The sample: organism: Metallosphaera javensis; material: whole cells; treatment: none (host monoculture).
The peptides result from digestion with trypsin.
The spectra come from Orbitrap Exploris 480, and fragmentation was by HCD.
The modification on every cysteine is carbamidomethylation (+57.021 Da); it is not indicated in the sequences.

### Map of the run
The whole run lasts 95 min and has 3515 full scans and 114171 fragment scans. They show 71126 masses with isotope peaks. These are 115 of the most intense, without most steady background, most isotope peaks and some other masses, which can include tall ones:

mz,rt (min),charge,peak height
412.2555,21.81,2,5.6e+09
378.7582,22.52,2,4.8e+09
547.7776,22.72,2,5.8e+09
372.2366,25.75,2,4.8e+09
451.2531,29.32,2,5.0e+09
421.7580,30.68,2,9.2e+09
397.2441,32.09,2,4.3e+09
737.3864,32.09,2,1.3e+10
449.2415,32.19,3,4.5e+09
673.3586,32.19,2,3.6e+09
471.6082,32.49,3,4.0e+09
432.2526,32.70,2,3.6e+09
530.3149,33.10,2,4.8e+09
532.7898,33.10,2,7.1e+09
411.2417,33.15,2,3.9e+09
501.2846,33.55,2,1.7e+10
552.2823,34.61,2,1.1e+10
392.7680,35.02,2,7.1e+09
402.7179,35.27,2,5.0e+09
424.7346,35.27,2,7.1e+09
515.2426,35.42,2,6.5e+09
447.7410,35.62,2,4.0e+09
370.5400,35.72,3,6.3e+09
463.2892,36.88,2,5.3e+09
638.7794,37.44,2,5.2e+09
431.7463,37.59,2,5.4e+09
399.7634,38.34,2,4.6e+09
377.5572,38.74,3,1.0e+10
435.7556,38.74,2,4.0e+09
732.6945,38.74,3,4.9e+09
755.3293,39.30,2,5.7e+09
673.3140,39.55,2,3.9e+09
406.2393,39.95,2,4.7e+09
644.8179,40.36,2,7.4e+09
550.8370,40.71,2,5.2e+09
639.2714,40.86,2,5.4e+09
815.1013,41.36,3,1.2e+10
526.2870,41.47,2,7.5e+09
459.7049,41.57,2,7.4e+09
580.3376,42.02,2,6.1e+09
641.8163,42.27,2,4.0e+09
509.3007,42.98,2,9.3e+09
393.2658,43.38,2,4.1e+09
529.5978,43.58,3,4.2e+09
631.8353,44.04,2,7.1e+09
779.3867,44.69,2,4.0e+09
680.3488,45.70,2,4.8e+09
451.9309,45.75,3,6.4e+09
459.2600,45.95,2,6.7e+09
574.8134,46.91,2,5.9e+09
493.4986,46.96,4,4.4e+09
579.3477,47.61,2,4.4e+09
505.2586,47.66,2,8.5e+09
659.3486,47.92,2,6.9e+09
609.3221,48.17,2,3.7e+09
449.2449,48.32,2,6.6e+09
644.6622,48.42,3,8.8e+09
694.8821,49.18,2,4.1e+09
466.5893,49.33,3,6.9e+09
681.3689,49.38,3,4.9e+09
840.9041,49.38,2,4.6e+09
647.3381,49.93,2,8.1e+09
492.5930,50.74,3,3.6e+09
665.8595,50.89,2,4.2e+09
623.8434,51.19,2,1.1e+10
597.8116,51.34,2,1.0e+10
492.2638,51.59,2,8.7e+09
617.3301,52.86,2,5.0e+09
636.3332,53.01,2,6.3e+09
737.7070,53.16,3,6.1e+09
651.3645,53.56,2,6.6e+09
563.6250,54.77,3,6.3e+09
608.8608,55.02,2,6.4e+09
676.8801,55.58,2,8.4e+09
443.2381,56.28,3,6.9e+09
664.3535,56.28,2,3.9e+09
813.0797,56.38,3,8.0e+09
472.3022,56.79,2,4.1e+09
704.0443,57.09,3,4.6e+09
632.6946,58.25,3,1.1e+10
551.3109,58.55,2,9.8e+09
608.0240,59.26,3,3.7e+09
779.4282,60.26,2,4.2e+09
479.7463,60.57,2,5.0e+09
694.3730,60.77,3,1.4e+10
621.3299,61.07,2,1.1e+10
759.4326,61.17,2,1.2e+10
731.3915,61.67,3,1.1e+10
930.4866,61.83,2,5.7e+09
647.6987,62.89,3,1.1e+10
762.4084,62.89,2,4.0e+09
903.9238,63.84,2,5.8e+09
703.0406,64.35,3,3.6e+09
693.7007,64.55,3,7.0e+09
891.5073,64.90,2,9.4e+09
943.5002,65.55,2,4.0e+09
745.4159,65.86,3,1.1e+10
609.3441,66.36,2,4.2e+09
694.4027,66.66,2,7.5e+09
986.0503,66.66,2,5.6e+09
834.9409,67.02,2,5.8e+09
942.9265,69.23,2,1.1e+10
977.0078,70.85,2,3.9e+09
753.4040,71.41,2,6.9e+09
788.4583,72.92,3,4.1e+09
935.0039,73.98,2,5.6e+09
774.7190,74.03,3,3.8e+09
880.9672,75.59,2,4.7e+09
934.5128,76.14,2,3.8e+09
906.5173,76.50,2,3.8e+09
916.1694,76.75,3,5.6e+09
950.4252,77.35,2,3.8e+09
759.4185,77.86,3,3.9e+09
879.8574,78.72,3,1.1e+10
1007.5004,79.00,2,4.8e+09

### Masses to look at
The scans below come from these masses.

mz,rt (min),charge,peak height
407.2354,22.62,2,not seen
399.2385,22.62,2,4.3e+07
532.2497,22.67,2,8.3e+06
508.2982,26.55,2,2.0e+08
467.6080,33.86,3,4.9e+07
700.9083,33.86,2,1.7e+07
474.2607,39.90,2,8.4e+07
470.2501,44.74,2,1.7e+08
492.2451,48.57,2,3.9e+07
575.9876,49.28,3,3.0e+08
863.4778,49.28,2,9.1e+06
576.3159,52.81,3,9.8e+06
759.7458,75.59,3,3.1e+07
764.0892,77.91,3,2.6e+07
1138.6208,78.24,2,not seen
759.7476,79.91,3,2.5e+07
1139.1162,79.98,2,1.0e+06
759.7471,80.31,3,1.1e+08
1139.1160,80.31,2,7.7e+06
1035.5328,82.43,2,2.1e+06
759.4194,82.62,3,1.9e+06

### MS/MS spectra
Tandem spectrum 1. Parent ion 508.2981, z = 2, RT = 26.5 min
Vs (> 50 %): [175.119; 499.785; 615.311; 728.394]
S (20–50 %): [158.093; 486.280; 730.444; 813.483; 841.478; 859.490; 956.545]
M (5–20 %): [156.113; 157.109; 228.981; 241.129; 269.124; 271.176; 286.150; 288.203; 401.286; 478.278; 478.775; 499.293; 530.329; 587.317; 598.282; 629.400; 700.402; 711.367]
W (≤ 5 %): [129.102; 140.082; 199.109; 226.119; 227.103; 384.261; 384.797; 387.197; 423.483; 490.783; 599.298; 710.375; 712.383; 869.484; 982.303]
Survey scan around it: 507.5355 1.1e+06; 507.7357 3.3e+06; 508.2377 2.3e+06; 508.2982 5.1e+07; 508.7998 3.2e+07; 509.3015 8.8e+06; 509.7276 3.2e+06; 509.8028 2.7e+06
Candidate: RETVELLR
Conf.: 99%
What each peak is: 157.109 y1-H2O; 158.093 y1-NH3; 175.119 y1; 269.124 b2-NH3; 271.176 y2-NH3; 286.150 b2; 288.203 y2; 384.261 y3-NH3; 387.197 b3; 401.286 y3; 499.293 precursor-H2O^2; 499.785 precursor-NH3^2; 530.329 y4; 587.317 a5; 598.282 b5-NH3; 615.311 b5; 629.400 y5; 700.402 a6; 710.375 b6-H2O; 711.367 b6-NH3; 728.394 b6; 730.444 y6; 813.483 a7; 841.478 b7; 859.490 y7

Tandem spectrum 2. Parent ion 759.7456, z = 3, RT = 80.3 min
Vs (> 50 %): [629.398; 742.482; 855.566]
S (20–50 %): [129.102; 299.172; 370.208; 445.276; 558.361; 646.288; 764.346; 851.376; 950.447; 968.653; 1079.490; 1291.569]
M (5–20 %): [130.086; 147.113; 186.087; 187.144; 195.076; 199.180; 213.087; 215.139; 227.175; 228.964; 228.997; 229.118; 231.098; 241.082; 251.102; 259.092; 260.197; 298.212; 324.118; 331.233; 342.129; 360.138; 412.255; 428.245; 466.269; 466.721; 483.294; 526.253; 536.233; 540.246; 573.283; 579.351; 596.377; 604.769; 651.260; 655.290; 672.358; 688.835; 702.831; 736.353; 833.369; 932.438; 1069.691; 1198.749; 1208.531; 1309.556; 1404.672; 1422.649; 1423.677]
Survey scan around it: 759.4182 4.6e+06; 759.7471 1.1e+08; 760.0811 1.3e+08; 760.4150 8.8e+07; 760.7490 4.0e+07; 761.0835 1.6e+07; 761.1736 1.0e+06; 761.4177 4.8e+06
Candidate: N[Deamidated]YKEDLSVEETILLALNALK
Conf.: 98%
What each peak is: 129.102 y1-H2O; 130.086 y1-NH3; 147.113 y1; 186.087 internal NA; 187.144 internal TI-CO; 199.180 internal IL-CO; 213.087 internal ET-H2O; 215.139 internal TI; 227.175 internal IL; 229.118 internal DL; 231.098 internal ET; 241.082 internal EE-H2O; 251.102 a2; 259.092 internal EE; 260.197 y2; 298.212 internal LLA; 299.172 internal ALN; 331.233 y3; 342.129 internal EET-H2O; 360.138 internal EET; 370.208 internal ALNA; 412.255 internal LALN; 428.245 y4-NH3; 445.276 y4; 466.721 b8-H2O^2; 536.233 b4; 540.246 b9^2; 558.361 y5; 604.769 b10^2; 629.398 y6; 646.288 b11-H2O^2; 651.260 b5; 655.290 b11^2; 702.831 b12-H2O^2; 736.353 a6; 742.482 y7; 764.346 b6; 833.369 b7-H2O; 851.376 b7; 855.566 y8; 932.438 b8-H2O; 950.447 b8; 968.653 y9; 1069.691 y10; 1079.490 b9; 1198.749 y11; 1208.531 b10; 1291.569 b11-H2O; 1422.649 b12

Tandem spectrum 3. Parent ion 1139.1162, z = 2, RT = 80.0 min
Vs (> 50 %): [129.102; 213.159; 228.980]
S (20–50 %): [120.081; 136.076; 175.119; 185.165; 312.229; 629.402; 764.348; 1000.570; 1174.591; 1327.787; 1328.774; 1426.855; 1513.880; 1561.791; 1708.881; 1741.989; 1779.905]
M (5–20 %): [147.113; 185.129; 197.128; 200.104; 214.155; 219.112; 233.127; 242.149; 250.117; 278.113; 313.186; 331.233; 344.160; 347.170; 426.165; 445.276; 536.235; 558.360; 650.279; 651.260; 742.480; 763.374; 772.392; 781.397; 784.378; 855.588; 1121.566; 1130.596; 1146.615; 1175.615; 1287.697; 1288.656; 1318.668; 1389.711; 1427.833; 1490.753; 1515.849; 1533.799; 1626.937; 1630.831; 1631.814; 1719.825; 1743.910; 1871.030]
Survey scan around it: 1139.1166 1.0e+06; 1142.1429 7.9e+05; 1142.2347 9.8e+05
The same neutral mass and time as scan 2, whose b4, b5, b6, y3, y4, y5, y6 and y7 recur. So this is probably the same peptide, although on its own this scan gives no match.
Candidate: none found

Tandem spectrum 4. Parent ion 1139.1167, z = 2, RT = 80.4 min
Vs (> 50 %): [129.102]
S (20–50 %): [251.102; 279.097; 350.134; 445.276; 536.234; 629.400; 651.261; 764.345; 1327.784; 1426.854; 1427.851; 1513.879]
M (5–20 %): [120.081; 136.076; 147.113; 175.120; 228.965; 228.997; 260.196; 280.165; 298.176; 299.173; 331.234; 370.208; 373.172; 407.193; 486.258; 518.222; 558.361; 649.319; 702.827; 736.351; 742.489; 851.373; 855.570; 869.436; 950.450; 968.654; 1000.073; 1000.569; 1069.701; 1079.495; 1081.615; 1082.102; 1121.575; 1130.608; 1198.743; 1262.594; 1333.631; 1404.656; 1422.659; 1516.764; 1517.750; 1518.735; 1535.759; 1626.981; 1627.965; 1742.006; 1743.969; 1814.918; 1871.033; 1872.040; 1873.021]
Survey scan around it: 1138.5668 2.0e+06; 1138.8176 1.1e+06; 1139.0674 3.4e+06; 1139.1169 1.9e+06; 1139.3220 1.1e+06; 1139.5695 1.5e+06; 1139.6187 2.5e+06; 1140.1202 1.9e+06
Same neutral mass as scan 2, at another charge and at about the same time. Recurring here: that scan's y4, y5, y6, y7, y8, y9, y10 and y11.
Candidate: N[Deamidated]YKEDLSVEETILLALNALK
Conf.: 95%
What each peak is: 129.102 y1-H2O; 136.076 imm Y; 147.113 y1; 251.102 a2; 260.196 y2; 279.097 b2; 299.173 internal ALN; 331.234 y3; 370.208 internal ALNA; 373.172 internal KED; 407.193 b3; 445.276 y4; 486.258 internal KEDL; 518.222 b4-H2O; 536.234 b4; 558.361 y5; 629.400 y6; 651.261 b5; 702.827 b12-H2O^2; 736.351 a6; 742.489 y7; 764.345 b6; 851.373 b7; 855.570 y8; 950.450 b8; 968.654 y9; 1000.073 y18^2; 1000.569 y18^2+i; 1069.701 y10; 1079.495 b9; 1081.615 y19^2; 1130.608 precursor-NH3^2; 1198.743 y11; 1327.784 y12; 1404.656 b12-H2O; 1422.659 b12; 1426.854 y13; 1427.851 y13+i; 1513.879 y14; 1517.750 b13-H2O; 1518.735 b13-NH3; 1535.759 b13; 1626.981 y15; 1742.006 y16; 1814.918 b16-H2O; 1871.033 y17; 1872.040 y17+i

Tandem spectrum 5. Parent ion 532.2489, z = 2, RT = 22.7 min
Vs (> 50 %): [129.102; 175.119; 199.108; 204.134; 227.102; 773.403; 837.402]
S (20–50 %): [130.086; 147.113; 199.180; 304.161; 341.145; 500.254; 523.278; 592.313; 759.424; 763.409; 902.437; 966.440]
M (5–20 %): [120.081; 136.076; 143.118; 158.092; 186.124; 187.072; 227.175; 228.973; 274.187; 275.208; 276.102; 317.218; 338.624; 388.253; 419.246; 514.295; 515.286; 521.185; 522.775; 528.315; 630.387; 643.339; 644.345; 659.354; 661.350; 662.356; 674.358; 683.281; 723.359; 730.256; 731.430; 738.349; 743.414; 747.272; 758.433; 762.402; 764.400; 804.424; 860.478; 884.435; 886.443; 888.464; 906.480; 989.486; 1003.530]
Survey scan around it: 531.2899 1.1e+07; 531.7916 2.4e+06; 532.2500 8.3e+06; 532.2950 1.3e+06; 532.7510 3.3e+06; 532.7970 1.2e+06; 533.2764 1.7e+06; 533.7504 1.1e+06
Candidate: PENMGM[Oxidation]AIGK
Conf.: 98%
What each peak is: 129.102 y1-H2O; 130.086 y1-NH3; 147.113 y1; 186.124 y2-H2O; 199.108 a2; 204.134 y2; 227.102 b2; 276.102 internal GM[Oxidation]A; 317.218 y3; 341.145 b3; 388.253 y4; 500.254 precursor-CH4SO^2; 528.315 y6-CH4SO; 592.313 y6; 659.354 y7-CH4SO; 683.281 b7-CH4SO; 723.359 y7; 730.256 b7-NH3; 747.272 b7; 773.403 y8-CH4SO; 837.402 y8; 902.437 y9-CH4SO; 966.440 y9

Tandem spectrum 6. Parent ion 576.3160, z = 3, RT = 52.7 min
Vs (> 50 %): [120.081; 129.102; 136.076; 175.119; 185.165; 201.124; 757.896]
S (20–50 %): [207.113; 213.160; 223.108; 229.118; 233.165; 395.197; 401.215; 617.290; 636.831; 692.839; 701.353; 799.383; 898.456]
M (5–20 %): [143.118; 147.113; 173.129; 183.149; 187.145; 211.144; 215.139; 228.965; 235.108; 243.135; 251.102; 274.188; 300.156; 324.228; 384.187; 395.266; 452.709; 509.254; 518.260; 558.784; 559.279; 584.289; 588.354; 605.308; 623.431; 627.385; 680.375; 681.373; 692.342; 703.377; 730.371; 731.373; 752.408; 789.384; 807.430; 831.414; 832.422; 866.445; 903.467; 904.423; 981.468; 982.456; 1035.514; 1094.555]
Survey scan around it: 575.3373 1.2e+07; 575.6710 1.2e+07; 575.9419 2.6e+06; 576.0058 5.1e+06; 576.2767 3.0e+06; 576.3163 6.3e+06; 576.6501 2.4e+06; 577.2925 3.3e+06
Candidate: LVIEGVVLN[Deamidated]AEEERR
Conf.: 99%
What each peak is: 175.119 y1; 185.165 a2; 213.160 b2; 300.156 internal IEG; 395.197 y6^2; 452.709 y7^2; 509.254 y8^2; 558.784 y9^2; 636.831 y11^2; 692.342 y12-H2O^2; 692.839 y12-NH3^2; 701.353 y12^2; 757.896 y13^2; 789.384 y6; 807.430 y14^2; 904.423 y7

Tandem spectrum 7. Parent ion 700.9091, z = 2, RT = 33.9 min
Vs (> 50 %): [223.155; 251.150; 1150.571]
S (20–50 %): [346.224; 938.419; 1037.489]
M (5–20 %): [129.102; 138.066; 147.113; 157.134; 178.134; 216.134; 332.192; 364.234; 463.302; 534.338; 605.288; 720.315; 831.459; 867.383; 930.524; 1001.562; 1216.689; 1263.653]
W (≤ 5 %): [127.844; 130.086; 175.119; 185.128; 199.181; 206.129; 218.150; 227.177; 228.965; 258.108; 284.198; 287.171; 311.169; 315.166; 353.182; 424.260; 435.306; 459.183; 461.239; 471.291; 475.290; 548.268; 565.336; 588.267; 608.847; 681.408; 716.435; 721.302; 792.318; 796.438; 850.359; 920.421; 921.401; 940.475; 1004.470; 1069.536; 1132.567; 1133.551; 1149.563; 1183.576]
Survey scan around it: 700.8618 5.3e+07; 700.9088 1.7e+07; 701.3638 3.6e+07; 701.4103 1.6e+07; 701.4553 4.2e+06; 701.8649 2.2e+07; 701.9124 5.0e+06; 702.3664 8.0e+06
Candidate: AISKAVDTVEIVR
Conf.: 90%
What each peak is: 157.134 a2; 175.119 y1; 185.128 b2; 471.291 b5; 565.336 y10^2; 608.847 y11^2; 716.435 y6; 831.459 y7; 930.524 y8; 1001.562 y9; 1216.689 y11
Probably mixed in: HILVAFDGSENAK (2+), giving 147.113 y1; 218.150 y2; 251.150 b2; 332.192 y3; 364.234 b3; 461.239 y4; 463.302 b4; 534.338 b5; 548.268 y5; 605.288 y6; 681.408 b6; 720.315 y7; 796.438 b7; 867.383 y8; 938.419 y9; 1037.489 y10; 1069.536 b10; 1150.571 y11; 1183.576 b11; 1263.653 y12

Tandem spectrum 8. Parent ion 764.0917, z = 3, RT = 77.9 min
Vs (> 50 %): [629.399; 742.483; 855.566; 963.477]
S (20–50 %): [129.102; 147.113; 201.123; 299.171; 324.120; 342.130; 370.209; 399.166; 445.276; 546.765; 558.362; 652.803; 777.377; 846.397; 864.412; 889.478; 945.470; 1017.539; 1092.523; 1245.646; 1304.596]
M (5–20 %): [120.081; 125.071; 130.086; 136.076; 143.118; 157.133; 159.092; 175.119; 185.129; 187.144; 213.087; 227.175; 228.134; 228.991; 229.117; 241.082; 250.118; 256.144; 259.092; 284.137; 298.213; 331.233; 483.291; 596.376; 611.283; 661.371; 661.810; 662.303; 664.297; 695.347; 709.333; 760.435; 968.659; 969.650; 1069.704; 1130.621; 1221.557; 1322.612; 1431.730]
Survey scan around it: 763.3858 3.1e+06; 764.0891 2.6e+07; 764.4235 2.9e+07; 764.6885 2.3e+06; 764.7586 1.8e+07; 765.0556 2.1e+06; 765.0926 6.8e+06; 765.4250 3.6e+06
Candidate: NYK[Methyl]EDLSVEETILLALNALK
Conf.: 45%
Other candidates: NYKED[Methyl]LSVEETILLALNALK [25%]; NYKE[Methyl]DLSVEETILLALNALK [15%]
Localization is not certain.
What each peak is under the best match: 129.102 y1-H2O; 130.086 y1-NH3; 136.076 imm Y; 147.113 y1; 157.133 internal LA-CO; 185.129 internal LA; 201.123 internal LS; 227.175 internal IL; 228.134 internal LN; 229.117 internal DL; 241.082 internal EE-H2O; 250.118 a2; 259.092 internal EE; 298.213 internal LLA; 299.171 internal ALN; 331.233 y3; 370.209 internal ALNA; 445.276 y4; 546.765 b9^2; 558.362 y5; 611.283 b10^2; 629.399 y6; 652.803 b11-H2O^2; 661.810 b11^2; 664.297 b5; 742.483 y7; 777.377 b6; 846.397 b7-H2O; 855.566 y8; 864.412 b7; 945.470 b8-H2O; 963.477 b8; 968.659 y9; 1069.704 y10; 1092.523 b9; 1221.557 b10; 1304.596 b11-H2O; 1322.612 b11

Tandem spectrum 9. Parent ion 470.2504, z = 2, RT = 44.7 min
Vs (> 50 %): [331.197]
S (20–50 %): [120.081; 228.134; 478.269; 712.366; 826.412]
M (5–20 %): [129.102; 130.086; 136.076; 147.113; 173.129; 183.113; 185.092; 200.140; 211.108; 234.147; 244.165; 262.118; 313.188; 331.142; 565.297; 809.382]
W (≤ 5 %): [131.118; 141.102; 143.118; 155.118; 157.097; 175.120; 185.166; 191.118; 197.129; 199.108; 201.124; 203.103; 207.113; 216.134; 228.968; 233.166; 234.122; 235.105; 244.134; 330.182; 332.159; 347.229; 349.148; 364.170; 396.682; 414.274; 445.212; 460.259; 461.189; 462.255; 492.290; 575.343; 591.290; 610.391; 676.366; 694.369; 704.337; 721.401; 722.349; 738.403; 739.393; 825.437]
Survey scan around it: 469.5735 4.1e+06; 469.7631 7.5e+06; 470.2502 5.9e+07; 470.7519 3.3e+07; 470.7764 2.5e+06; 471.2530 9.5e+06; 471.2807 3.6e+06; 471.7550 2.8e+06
Candidate: INFSFPSK
Conf.: 99%
What each peak is: 120.081 imm F; 129.102 y1-H2O; 130.086 y1-NH3; 147.113 y1; 157.097 internal PS-CO; 185.092 internal PS; 200.140 a2; 211.108 b2-NH3; 216.134 y2-H2O; 228.134 b2; 234.122 internal NF-CO; 234.147 y2; 262.118 internal NF; 313.188 y3-H2O; 331.197 y3; 332.159 internal SFP; 445.212 b4-NH3; 460.259 y4-H2O; 478.269 y4; 565.297 y5; 591.290 b5-H2O; 712.366 y6; 809.382 y7-NH3; 826.412 y7

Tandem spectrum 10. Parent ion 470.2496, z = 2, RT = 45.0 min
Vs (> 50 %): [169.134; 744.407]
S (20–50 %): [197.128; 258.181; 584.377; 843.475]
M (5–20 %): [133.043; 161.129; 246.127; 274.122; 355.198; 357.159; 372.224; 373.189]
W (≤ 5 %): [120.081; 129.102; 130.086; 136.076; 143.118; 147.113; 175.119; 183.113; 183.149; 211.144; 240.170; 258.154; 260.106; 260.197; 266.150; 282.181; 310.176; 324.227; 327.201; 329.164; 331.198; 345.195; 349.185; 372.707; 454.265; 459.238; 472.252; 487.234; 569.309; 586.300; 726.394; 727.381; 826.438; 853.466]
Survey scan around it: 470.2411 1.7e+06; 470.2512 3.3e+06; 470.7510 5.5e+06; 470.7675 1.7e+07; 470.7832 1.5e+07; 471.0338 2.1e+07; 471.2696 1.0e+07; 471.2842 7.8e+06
Candidate: INFSFPSK
Conf.: 85%
What each peak is: 120.081 imm F; 129.102 y1-H2O; 130.086 y1-NH3; 147.113 y1; 331.198 y3

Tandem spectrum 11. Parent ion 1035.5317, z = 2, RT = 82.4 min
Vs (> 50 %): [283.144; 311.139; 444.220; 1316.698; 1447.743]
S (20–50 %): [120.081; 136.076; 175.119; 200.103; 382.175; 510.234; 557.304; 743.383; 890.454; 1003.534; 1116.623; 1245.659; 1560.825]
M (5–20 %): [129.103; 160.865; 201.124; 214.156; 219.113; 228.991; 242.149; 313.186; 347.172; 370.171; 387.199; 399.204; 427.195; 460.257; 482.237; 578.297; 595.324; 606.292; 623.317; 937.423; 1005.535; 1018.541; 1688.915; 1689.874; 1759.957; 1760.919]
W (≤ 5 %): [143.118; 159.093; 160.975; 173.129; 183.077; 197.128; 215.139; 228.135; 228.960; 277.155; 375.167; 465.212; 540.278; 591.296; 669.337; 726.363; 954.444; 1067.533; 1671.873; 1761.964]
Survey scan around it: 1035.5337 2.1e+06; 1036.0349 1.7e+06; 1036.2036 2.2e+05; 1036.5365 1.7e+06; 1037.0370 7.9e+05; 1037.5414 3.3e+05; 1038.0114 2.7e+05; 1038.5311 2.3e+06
Candidate: YFAQIMAELLFWLGPDR
Conf.: 99%
What each peak is: 120.081 imm F; 136.076 imm Y; 159.093 imm W; 175.119 y1; 200.103 internal AQ; 214.156 internal QI-CO; 219.113 internal FA; 242.149 internal QI; 283.144 a2; 311.139 b2; 313.186 internal AQI; 347.172 internal FAQ; 370.171 y3-NH3; 382.175 b3; 387.199 y3; 427.195 y4-NH3; 444.220 y4; 460.257 internal FAQI; 482.237 a4; 510.234 b4; 540.278 y5-NH3; 557.304 y5; 595.324 a5; 606.292 b5-NH3; 623.317 b5; 726.363 y6-NH3; 743.383 y6; 890.454 y7; 937.423 b8-NH3; 954.444 b8; 1003.534 y8; 1067.533 b9; 1116.623 y9; 1245.659 y10; 1316.698 y11; 1447.743 y12; 1560.825 y13; 1671.873 y14-NH3

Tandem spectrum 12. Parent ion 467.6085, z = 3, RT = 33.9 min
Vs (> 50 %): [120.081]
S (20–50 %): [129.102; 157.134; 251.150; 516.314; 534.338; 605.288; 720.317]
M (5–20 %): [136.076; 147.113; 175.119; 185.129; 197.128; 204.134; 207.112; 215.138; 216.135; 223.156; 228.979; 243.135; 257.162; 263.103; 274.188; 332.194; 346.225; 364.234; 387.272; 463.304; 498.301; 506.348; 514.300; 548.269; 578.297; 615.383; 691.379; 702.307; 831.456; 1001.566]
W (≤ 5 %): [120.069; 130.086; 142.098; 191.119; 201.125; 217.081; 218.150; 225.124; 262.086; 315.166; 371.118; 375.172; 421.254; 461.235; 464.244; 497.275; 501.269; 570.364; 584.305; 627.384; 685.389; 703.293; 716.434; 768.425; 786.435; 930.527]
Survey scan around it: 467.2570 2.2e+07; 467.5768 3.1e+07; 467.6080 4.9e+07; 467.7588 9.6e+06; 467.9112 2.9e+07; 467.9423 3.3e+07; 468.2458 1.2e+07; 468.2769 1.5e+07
Same neutral mass as scan 7, in a different charge state and at about the same time. Recurring here: scan 7's b2, y1, y6, y7, y8 and y9.
Candidate: AISKAVDTVEIVR
Conf.: 99%
What each peak is: 157.134 a2; 175.119 y1; 185.129 b2; 257.162 y2-NH3; 274.188 y2; 387.272 y3; 498.301 y4-H2O; 516.314 y4; 570.364 b6; 615.383 y5; 685.389 b7; 716.434 y6; 768.425 b8-H2O; 786.435 b8; 831.456 y7; 930.527 y8; 1001.566 y9
Probably mixed in: HILVAFDGSENAK (3+), giving 147.113 y1; 218.150 y2; 251.150 b2; 332.194 y3; 364.234 b3; 461.235 y4; 463.304 b4; 534.338 b5; 548.269 y5; 605.288 y6; 720.317 y7

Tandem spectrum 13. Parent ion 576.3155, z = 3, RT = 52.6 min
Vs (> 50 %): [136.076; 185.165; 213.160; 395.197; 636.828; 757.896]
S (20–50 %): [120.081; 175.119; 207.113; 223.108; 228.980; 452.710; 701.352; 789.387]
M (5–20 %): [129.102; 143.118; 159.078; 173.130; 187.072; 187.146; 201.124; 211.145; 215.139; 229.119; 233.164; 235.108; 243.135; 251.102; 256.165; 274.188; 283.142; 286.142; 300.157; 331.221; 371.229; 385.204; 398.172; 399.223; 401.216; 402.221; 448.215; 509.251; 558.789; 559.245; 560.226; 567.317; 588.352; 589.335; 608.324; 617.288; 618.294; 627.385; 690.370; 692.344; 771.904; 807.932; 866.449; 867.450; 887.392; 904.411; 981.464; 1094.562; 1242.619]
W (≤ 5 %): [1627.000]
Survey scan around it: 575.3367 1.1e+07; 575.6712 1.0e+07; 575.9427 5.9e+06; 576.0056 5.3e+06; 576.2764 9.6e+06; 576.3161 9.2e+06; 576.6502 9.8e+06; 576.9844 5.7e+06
Same precursor as scan 6 and at about the same time. Shared peaks include scan 6's y6^2, y7, y7^2, y8^2, y9^2, y11^2, y12^2 and y13^2.
Candidate: LVIEGVVLN[Deamidated]AEEERR
Conf.: 99%
What each peak is: 159.078 internal EG-CO; 175.119 y1; 185.165 a2; 187.072 internal EG; 201.124 internal LN[Deamidated]-CO; 213.160 b2; 215.139 internal IE-CO; 229.119 internal LN[Deamidated]; 243.135 internal IE; 256.165 internal GVV; 286.142 internal EGV; 300.157 internal IEG; 331.221 y2; 395.197 y6^2; 399.223 internal VIEG; 452.710 y7^2; 509.251 y8^2; 558.789 y9^2; 608.324 y10^2; 636.828 y11^2; 692.344 y12-H2O^2; 701.352 y12^2; 757.896 y13^2; 789.387 y6; 887.392 y7-NH3; 904.411 y7

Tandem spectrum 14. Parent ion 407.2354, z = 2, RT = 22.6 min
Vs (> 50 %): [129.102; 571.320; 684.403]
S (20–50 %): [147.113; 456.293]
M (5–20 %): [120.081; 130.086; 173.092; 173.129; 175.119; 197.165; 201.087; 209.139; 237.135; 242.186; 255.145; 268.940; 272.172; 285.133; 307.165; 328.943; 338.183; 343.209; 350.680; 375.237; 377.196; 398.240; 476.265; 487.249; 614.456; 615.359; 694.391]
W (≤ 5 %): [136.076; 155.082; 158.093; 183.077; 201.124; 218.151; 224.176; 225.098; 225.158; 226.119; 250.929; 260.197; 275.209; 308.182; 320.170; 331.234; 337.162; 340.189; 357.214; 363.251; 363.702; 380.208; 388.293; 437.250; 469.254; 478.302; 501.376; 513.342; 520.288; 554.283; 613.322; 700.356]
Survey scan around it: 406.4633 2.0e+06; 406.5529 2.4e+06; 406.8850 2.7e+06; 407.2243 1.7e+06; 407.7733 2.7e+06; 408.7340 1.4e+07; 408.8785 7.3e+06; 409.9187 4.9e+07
Candidate: HVVM[Oxidation]ALK
Conf.: 90%
What each peak is: 129.102 y1-H2O; 130.086 y1-NH3; 147.113 y1; 209.139 a2; 237.135 b2; 242.186 y2-H2O; 260.197 y2; 331.234 y3; 375.237 precursor-CH4SO^2; 513.342 y5-CH4SO

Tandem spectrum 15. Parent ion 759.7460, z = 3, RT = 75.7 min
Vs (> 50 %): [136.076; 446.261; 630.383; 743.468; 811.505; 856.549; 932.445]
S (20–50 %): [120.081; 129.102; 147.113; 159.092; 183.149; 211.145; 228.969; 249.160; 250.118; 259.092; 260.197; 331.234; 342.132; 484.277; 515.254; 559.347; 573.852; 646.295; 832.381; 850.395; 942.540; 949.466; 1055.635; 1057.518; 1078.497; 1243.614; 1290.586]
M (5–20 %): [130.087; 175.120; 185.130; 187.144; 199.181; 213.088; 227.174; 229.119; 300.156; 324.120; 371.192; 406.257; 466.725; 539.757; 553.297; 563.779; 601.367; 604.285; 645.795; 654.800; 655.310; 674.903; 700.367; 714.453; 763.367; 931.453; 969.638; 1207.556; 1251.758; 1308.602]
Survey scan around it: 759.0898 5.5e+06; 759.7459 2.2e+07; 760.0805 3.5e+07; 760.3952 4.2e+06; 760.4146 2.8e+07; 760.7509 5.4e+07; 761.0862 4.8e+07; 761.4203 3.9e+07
The same precursor as scan 2, but 5 min earlier. A modification may sit on another residue here, which would move the fragments between the two sites. The peaks in common include scan 2's y1, y2 and y3.
Candidate: NYKEDLSVEETILLALN[Deamidated]ALK
Conf.: 99%
What each peak is: 129.102 y1-H2O; 130.087 y1-NH3; 136.076 imm Y; 147.113 y1; 185.130 internal LA; 199.181 internal IL-CO; 227.174 internal IL; 229.119 internal DL; 250.118 a2; 259.092 internal EE; 260.197 y2; 300.156 internal ALN[Deamidated]; 331.234 y3; 371.192 internal ALN[Deamidated]A; 446.261 y4; 466.725 b8-NH3^2; 539.757 b9^2; 559.347 y5; 604.285 b10^2; 630.383 y6; 645.795 b11-H2O^2; 646.295 b11-NH3^2; 654.800 b11^2; 743.468 y7; 763.367 b6; 832.381 b7-H2O; 850.395 b7; 856.549 y8; 931.453 b8-H2O; 932.445 b8-NH3; 949.466 b8; 969.638 y9; 1078.497 b9; 1207.556 b10; 1290.586 b11-H2O; 1308.602 b11

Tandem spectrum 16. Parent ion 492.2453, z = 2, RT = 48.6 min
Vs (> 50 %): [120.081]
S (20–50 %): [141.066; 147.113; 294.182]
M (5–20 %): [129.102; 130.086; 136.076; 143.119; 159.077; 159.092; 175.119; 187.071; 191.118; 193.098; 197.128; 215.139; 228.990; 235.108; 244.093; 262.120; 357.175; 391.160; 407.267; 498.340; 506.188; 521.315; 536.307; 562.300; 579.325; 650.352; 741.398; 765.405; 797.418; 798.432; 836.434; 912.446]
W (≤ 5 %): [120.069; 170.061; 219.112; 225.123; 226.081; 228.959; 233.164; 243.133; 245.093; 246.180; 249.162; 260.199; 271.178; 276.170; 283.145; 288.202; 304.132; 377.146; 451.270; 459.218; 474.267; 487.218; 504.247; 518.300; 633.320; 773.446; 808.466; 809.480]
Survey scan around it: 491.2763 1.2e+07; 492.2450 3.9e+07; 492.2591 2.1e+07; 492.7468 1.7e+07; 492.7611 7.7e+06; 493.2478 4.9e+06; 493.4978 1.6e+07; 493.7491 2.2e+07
Candidate: ADFNEIFK
Conf.: 99%
What each peak is: 120.081 imm F; 129.102 y1-H2O; 130.086 y1-NH3; 147.113 y1; 159.077 a2; 187.071 b2; 276.170 y2-H2O; 294.182 y2; 357.175 internal NEI; 377.146 internal DFN; 391.160 internal FNE; 407.267 y3; 504.247 internal FNEI; 506.188 internal DFNE; 518.300 y4-H2O; 536.307 y4; 633.320 y5-NH3; 650.352 y5; 797.418 y6; 912.446 y7

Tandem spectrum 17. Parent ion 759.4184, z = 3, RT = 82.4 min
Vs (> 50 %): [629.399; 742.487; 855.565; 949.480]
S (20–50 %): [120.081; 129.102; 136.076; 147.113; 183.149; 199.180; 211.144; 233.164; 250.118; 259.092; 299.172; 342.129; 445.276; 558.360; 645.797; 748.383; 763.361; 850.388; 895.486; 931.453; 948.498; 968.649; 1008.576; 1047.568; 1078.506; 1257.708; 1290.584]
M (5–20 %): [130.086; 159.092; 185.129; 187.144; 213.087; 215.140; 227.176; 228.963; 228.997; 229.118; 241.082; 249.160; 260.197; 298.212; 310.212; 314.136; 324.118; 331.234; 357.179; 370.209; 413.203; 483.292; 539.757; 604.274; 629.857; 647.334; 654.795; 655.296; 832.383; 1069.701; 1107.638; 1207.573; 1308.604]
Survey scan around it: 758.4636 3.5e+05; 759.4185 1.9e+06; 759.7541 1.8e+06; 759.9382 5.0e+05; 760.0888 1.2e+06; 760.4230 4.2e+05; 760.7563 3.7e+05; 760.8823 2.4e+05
Compared with scan 2, this peptide measures about 0.98 Da lighter. Recurring here: that scan's y3, y4, y5, y6, y7, y8, y9 and y10. Moved by the same mass, divided by the ion's charge: scan 2's b6 to 763.361, b7 to 850.388, b9 to 1078.506, b9^2 to 539.757, b10^2 to 604.274.
Candidate: NYKEDLSVEETILLALNALK
Conf.: 99%
What each peak is: 129.102 y1-H2O; 130.086 y1-NH3; 136.076 imm Y; 147.113 y1; 185.129 internal LA; 187.144 internal TI-CO; 199.180 internal IL-CO; 215.140 internal TI; 227.176 internal IL; 229.118 internal DL; 241.082 internal EE-H2O; 250.118 a2; 259.092 internal EE; 260.197 y2; 298.212 internal LLA; 299.172 internal ALN; 331.234 y3; 370.209 internal ALNA; 445.276 y4; 539.757 b9^2; 558.360 y5; 604.274 b10^2; 629.399 y6; 645.797 b11-H2O^2; 654.795 b11^2; 655.296 b11^2+i; 742.487 y7; 763.361 b6; 832.383 b7-H2O; 850.388 b7; 855.565 y8; 931.453 b8-H2O; 968.649 y9; 1069.701 y10; 1078.506 b9; 1290.584 b11-H2O; 1308.604 b11

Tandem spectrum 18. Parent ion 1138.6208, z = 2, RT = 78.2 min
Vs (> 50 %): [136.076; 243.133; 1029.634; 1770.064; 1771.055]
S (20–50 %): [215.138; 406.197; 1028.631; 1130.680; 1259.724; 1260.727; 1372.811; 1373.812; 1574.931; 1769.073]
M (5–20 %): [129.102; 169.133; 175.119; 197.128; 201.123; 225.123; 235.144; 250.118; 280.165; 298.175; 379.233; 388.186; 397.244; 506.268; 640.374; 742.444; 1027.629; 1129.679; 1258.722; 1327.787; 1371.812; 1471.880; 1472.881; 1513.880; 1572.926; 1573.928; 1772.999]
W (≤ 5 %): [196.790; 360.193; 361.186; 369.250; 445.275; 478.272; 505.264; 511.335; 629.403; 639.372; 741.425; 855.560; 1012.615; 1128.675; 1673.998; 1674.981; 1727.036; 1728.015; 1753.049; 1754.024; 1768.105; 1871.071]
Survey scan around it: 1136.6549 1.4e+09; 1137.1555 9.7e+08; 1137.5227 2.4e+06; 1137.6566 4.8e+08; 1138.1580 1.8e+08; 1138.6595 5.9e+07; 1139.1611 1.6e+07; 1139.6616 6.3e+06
Same neutral mass as scan 17, at another charge, but 4 min earlier. Recurring here: scan 17's y4, y6 and y8.
Candidate: NYKEDLSVEETILLALNALK
Conf.: 90%
What each peak is: 129.102 y1-H2O; 136.076 imm Y; 250.118 a2; 445.275 y4; 629.403 y6; 855.560 y8; 1327.787 y12; 1513.880 y14; 1871.071 y17

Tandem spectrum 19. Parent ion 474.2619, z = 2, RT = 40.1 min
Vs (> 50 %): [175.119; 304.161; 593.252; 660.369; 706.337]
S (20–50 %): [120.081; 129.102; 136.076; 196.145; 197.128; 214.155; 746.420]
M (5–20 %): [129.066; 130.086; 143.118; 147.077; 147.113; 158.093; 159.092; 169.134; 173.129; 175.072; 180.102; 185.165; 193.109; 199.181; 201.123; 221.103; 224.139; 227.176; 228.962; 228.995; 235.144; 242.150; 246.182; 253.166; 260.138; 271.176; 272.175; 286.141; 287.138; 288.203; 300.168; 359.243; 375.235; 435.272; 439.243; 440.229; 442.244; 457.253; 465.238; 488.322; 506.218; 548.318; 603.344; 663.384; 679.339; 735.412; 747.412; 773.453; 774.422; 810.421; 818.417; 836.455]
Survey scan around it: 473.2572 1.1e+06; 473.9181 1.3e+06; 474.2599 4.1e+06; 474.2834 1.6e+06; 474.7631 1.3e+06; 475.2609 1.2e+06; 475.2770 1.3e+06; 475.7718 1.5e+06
Candidate: SSIGDIISR
Conf.: 95%
What each peak is: 147.077 a2; 158.093 y1-NH3; 175.072 b2; 175.119 y1; 286.141 internal IGD; 375.235 y3; 488.322 y4; 603.344 y5; 660.369 y6; 773.453 y7

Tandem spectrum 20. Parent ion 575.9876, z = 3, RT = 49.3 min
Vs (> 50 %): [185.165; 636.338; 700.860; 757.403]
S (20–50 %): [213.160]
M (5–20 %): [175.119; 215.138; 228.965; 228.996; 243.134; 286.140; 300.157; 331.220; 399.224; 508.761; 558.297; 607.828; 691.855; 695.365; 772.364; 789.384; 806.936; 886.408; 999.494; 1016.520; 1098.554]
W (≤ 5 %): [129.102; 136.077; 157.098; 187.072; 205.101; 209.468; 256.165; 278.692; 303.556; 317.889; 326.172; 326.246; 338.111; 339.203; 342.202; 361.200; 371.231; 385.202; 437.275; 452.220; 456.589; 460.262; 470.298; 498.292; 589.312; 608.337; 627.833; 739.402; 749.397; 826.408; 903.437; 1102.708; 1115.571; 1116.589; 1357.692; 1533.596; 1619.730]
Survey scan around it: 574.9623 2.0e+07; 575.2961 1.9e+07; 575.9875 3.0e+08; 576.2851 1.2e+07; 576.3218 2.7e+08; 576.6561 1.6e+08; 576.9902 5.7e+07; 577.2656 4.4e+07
Against scan 13, the neutral mass is about 0.98 Da lighter. The peaks in common include scan 13's b2, y1, y2 and y6. Moved by the same mass, divided by the ion's charge: that scan's y7 to 903.437, y7^2 to 452.220, y8^2 to 508.761, y9^2 to 558.297, y10^2 to 607.828.
Candidate: LVIEGVVLNAEEERR
Conf.: 99%
What each peak is: 129.102 internal GV-CO; 157.098 internal GV; 175.119 y1; 185.165 a2; 187.072 internal EG; 213.160 b2; 215.138 internal IE-CO; 243.134 internal IE; 256.165 internal GVV; 286.140 internal EGV; 300.157 internal IEG; 326.246 b3; 331.220 y2; 342.202 internal VIE; 399.224 internal VIEG; 437.275 b4-H2O; 452.220 y7^2; 460.262 y3; 508.761 y8^2; 558.297 y9^2; 589.312 y4; 607.828 y10^2; 627.833 y11-NH3^2; 636.338 y11^2; 691.855 y12-H2O^2; 700.860 y12^2; 757.403 y13^2; 772.364 y6-NH3; 789.384 y6; 806.936 y14^2; 886.408 y7-NH3; 903.437 y7; 999.494 y8-NH3; 1016.520 y8; 1098.554 y9-NH3; 1115.571 y9

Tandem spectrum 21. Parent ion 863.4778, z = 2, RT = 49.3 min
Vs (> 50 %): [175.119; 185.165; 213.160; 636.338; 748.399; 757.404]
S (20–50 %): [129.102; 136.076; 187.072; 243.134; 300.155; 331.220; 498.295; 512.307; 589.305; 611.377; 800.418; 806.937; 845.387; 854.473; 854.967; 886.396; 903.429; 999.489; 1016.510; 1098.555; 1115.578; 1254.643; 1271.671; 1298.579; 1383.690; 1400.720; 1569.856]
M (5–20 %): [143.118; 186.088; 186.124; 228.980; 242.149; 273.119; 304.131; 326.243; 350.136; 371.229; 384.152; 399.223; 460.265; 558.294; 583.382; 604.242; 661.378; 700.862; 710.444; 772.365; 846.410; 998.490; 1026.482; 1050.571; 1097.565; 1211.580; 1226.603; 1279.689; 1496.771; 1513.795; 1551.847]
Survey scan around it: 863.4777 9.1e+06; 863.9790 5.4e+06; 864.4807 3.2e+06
Same neutral mass as scan 20, in a different charge state and at about the same time. The peaks in common include that scan's y7, y8, y9, y9^2, y11^2, y12^2, y13^2 and y14^2.
Candidate: LVIEGVVLNAEEERR
Conf.: 99%
What each peak is: 175.119 y1; 185.165 a2; 186.088 internal NA; 187.072 internal EG; 213.160 b2; 243.134 internal IE; 300.155 internal IEG; 326.243 b3; 331.220 y2; 399.223 internal VIEG; 460.265 y3; 512.307 b5; 558.294 y9^2; 583.382 a6; 589.305 y4; 611.377 b6; 636.338 y11^2; 700.862 y12^2; 710.444 b7; 748.399 y13-H2O^2; 757.404 y13^2; 772.365 y6-NH3; 806.937 y14^2; 854.473 precursor-H2O^2; 854.967 precursor-NH3^2; 886.396 y7-NH3; 903.429 y7; 999.489 y8-NH3; 1016.510 y8; 1097.565 y9-H2O; 1098.555 y9-NH3; 1115.578 y9; 1254.643 y11-NH3; 1271.671 y11; 1383.690 y12-NH3; 1400.720 y12; 1496.771 y13-NH3; 1513.795 y13; 1551.847 b14

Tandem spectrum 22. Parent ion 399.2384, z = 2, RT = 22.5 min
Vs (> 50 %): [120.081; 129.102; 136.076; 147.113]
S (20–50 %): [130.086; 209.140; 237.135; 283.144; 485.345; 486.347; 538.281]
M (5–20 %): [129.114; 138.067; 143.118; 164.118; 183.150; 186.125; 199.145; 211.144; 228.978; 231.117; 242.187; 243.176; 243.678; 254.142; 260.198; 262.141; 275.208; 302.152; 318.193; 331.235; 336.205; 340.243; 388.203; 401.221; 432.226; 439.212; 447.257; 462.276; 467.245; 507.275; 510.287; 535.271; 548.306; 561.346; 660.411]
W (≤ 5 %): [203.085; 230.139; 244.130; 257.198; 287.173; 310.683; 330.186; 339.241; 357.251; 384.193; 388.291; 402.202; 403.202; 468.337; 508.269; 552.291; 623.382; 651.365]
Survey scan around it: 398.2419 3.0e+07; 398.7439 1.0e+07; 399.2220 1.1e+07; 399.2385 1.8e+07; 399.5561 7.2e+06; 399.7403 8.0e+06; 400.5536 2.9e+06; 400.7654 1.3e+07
Compared with scan 14, this peptide measures about 15.99 Da lighter. Shared peaks include that scan's b2, y1, y2 and y3.
Candidate: HVVMALK
Conf.: 99%
What each peak is: 129.102 y1-H2O; 130.086 y1-NH3; 147.113 y1; 209.140 a2; 237.135 b2; 242.187 y2-H2O; 260.198 y2; 302.152 internal VMA; 318.193 b3-H2O; 330.186 internal VVM; 331.235 y3; 336.205 b3; 401.221 internal VVMA; 462.276 y4; 467.245 b4; 510.287 a5; 538.281 b5; 561.346 y5; 651.365 b6; 660.411 y6

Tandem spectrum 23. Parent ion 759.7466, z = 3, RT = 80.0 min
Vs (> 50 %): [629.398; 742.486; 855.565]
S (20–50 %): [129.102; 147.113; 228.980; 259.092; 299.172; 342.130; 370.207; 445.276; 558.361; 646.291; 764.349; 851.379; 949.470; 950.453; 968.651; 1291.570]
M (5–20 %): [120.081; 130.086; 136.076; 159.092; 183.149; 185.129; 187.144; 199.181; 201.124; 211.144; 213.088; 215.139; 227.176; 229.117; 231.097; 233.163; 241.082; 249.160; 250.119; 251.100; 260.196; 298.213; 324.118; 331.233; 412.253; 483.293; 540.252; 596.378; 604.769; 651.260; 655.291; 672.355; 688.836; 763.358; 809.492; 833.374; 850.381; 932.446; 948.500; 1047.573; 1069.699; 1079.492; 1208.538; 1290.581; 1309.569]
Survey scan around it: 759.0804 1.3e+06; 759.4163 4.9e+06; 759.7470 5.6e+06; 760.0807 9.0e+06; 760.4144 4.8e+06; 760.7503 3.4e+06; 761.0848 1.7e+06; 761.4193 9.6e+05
Same neutral mass as scan 4, in a different charge state and at about the same time. Recurring here: that scan's y3, y4, y5, y6, y7, y8, y9 and y10.
Candidate: N[Deamidated]YKEDLSVEETILLALNALK
Conf.: 98%
What each peak is: 129.102 y1-H2O; 130.086 y1-NH3; 136.076 imm Y; 147.113 y1; 185.129 internal LA; 187.144 internal TI-CO; 199.181 internal IL-CO; 201.124 internal LS; 213.088 internal ET-H2O; 215.139 internal TI; 227.176 internal IL; 229.117 internal DL; 231.097 internal ET; 241.082 internal EE-H2O; 251.100 a2; 259.092 internal EE; 260.196 y2; 298.213 internal LLA; 299.172 internal ALN; 331.233 y3; 370.207 internal ALNA; 412.253 internal LALN; 445.276 y4; 540.252 b9^2; 558.361 y5; 604.769 b10^2; 629.398 y6; 646.291 b11-H2O^2; 651.260 b5; 655.291 b11^2; 742.486 y7; 764.349 b6; 833.374 b7-H2O; 851.379 b7; 855.565 y8; 932.446 b8-H2O; 950.453 b8; 968.651 y9; 1069.699 y10; 1079.492 b9; 1208.538 b10; 1291.570 b11-H2O; 1309.569 b11

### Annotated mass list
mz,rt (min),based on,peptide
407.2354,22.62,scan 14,HVVM[Oxidation]ALK
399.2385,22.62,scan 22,HVVMALK
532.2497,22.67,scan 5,PENMGM[Oxidation]AIGK
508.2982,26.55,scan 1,RETVELLR
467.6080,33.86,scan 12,AISKAVDTVEIVR
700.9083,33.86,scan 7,AISKAVDTVEIVR
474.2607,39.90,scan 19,SSIGDIISR
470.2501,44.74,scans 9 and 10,INFSFPSK
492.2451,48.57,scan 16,ADFNEIFK
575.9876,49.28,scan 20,LVIEGVVLNAEEERR
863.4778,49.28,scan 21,LVIEGVVLNAEEERR
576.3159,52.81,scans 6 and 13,LVIEGVVLN[Deamidated]AEEERR
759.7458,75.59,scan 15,NYKEDLSVEETILLALN[Deamidated]ALK
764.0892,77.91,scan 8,NYK[Methyl]EDLSVEETILLALNALK (site uncertain)
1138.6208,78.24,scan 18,NYKEDLSVEETILLALNALK
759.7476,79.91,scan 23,N[Deamidated]YKEDLSVEETILLALNALK
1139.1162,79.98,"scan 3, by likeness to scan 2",N[Deamidated]YKEDLSVEETILLALNALK
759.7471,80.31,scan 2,N[Deamidated]YKEDLSVEETILLALNALK
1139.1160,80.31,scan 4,N[Deamidated]YKEDLSVEETILLALNALK
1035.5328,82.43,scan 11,YFAQIMAELLFWLGPDR
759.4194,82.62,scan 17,NYKEDLSVEETILLALNALK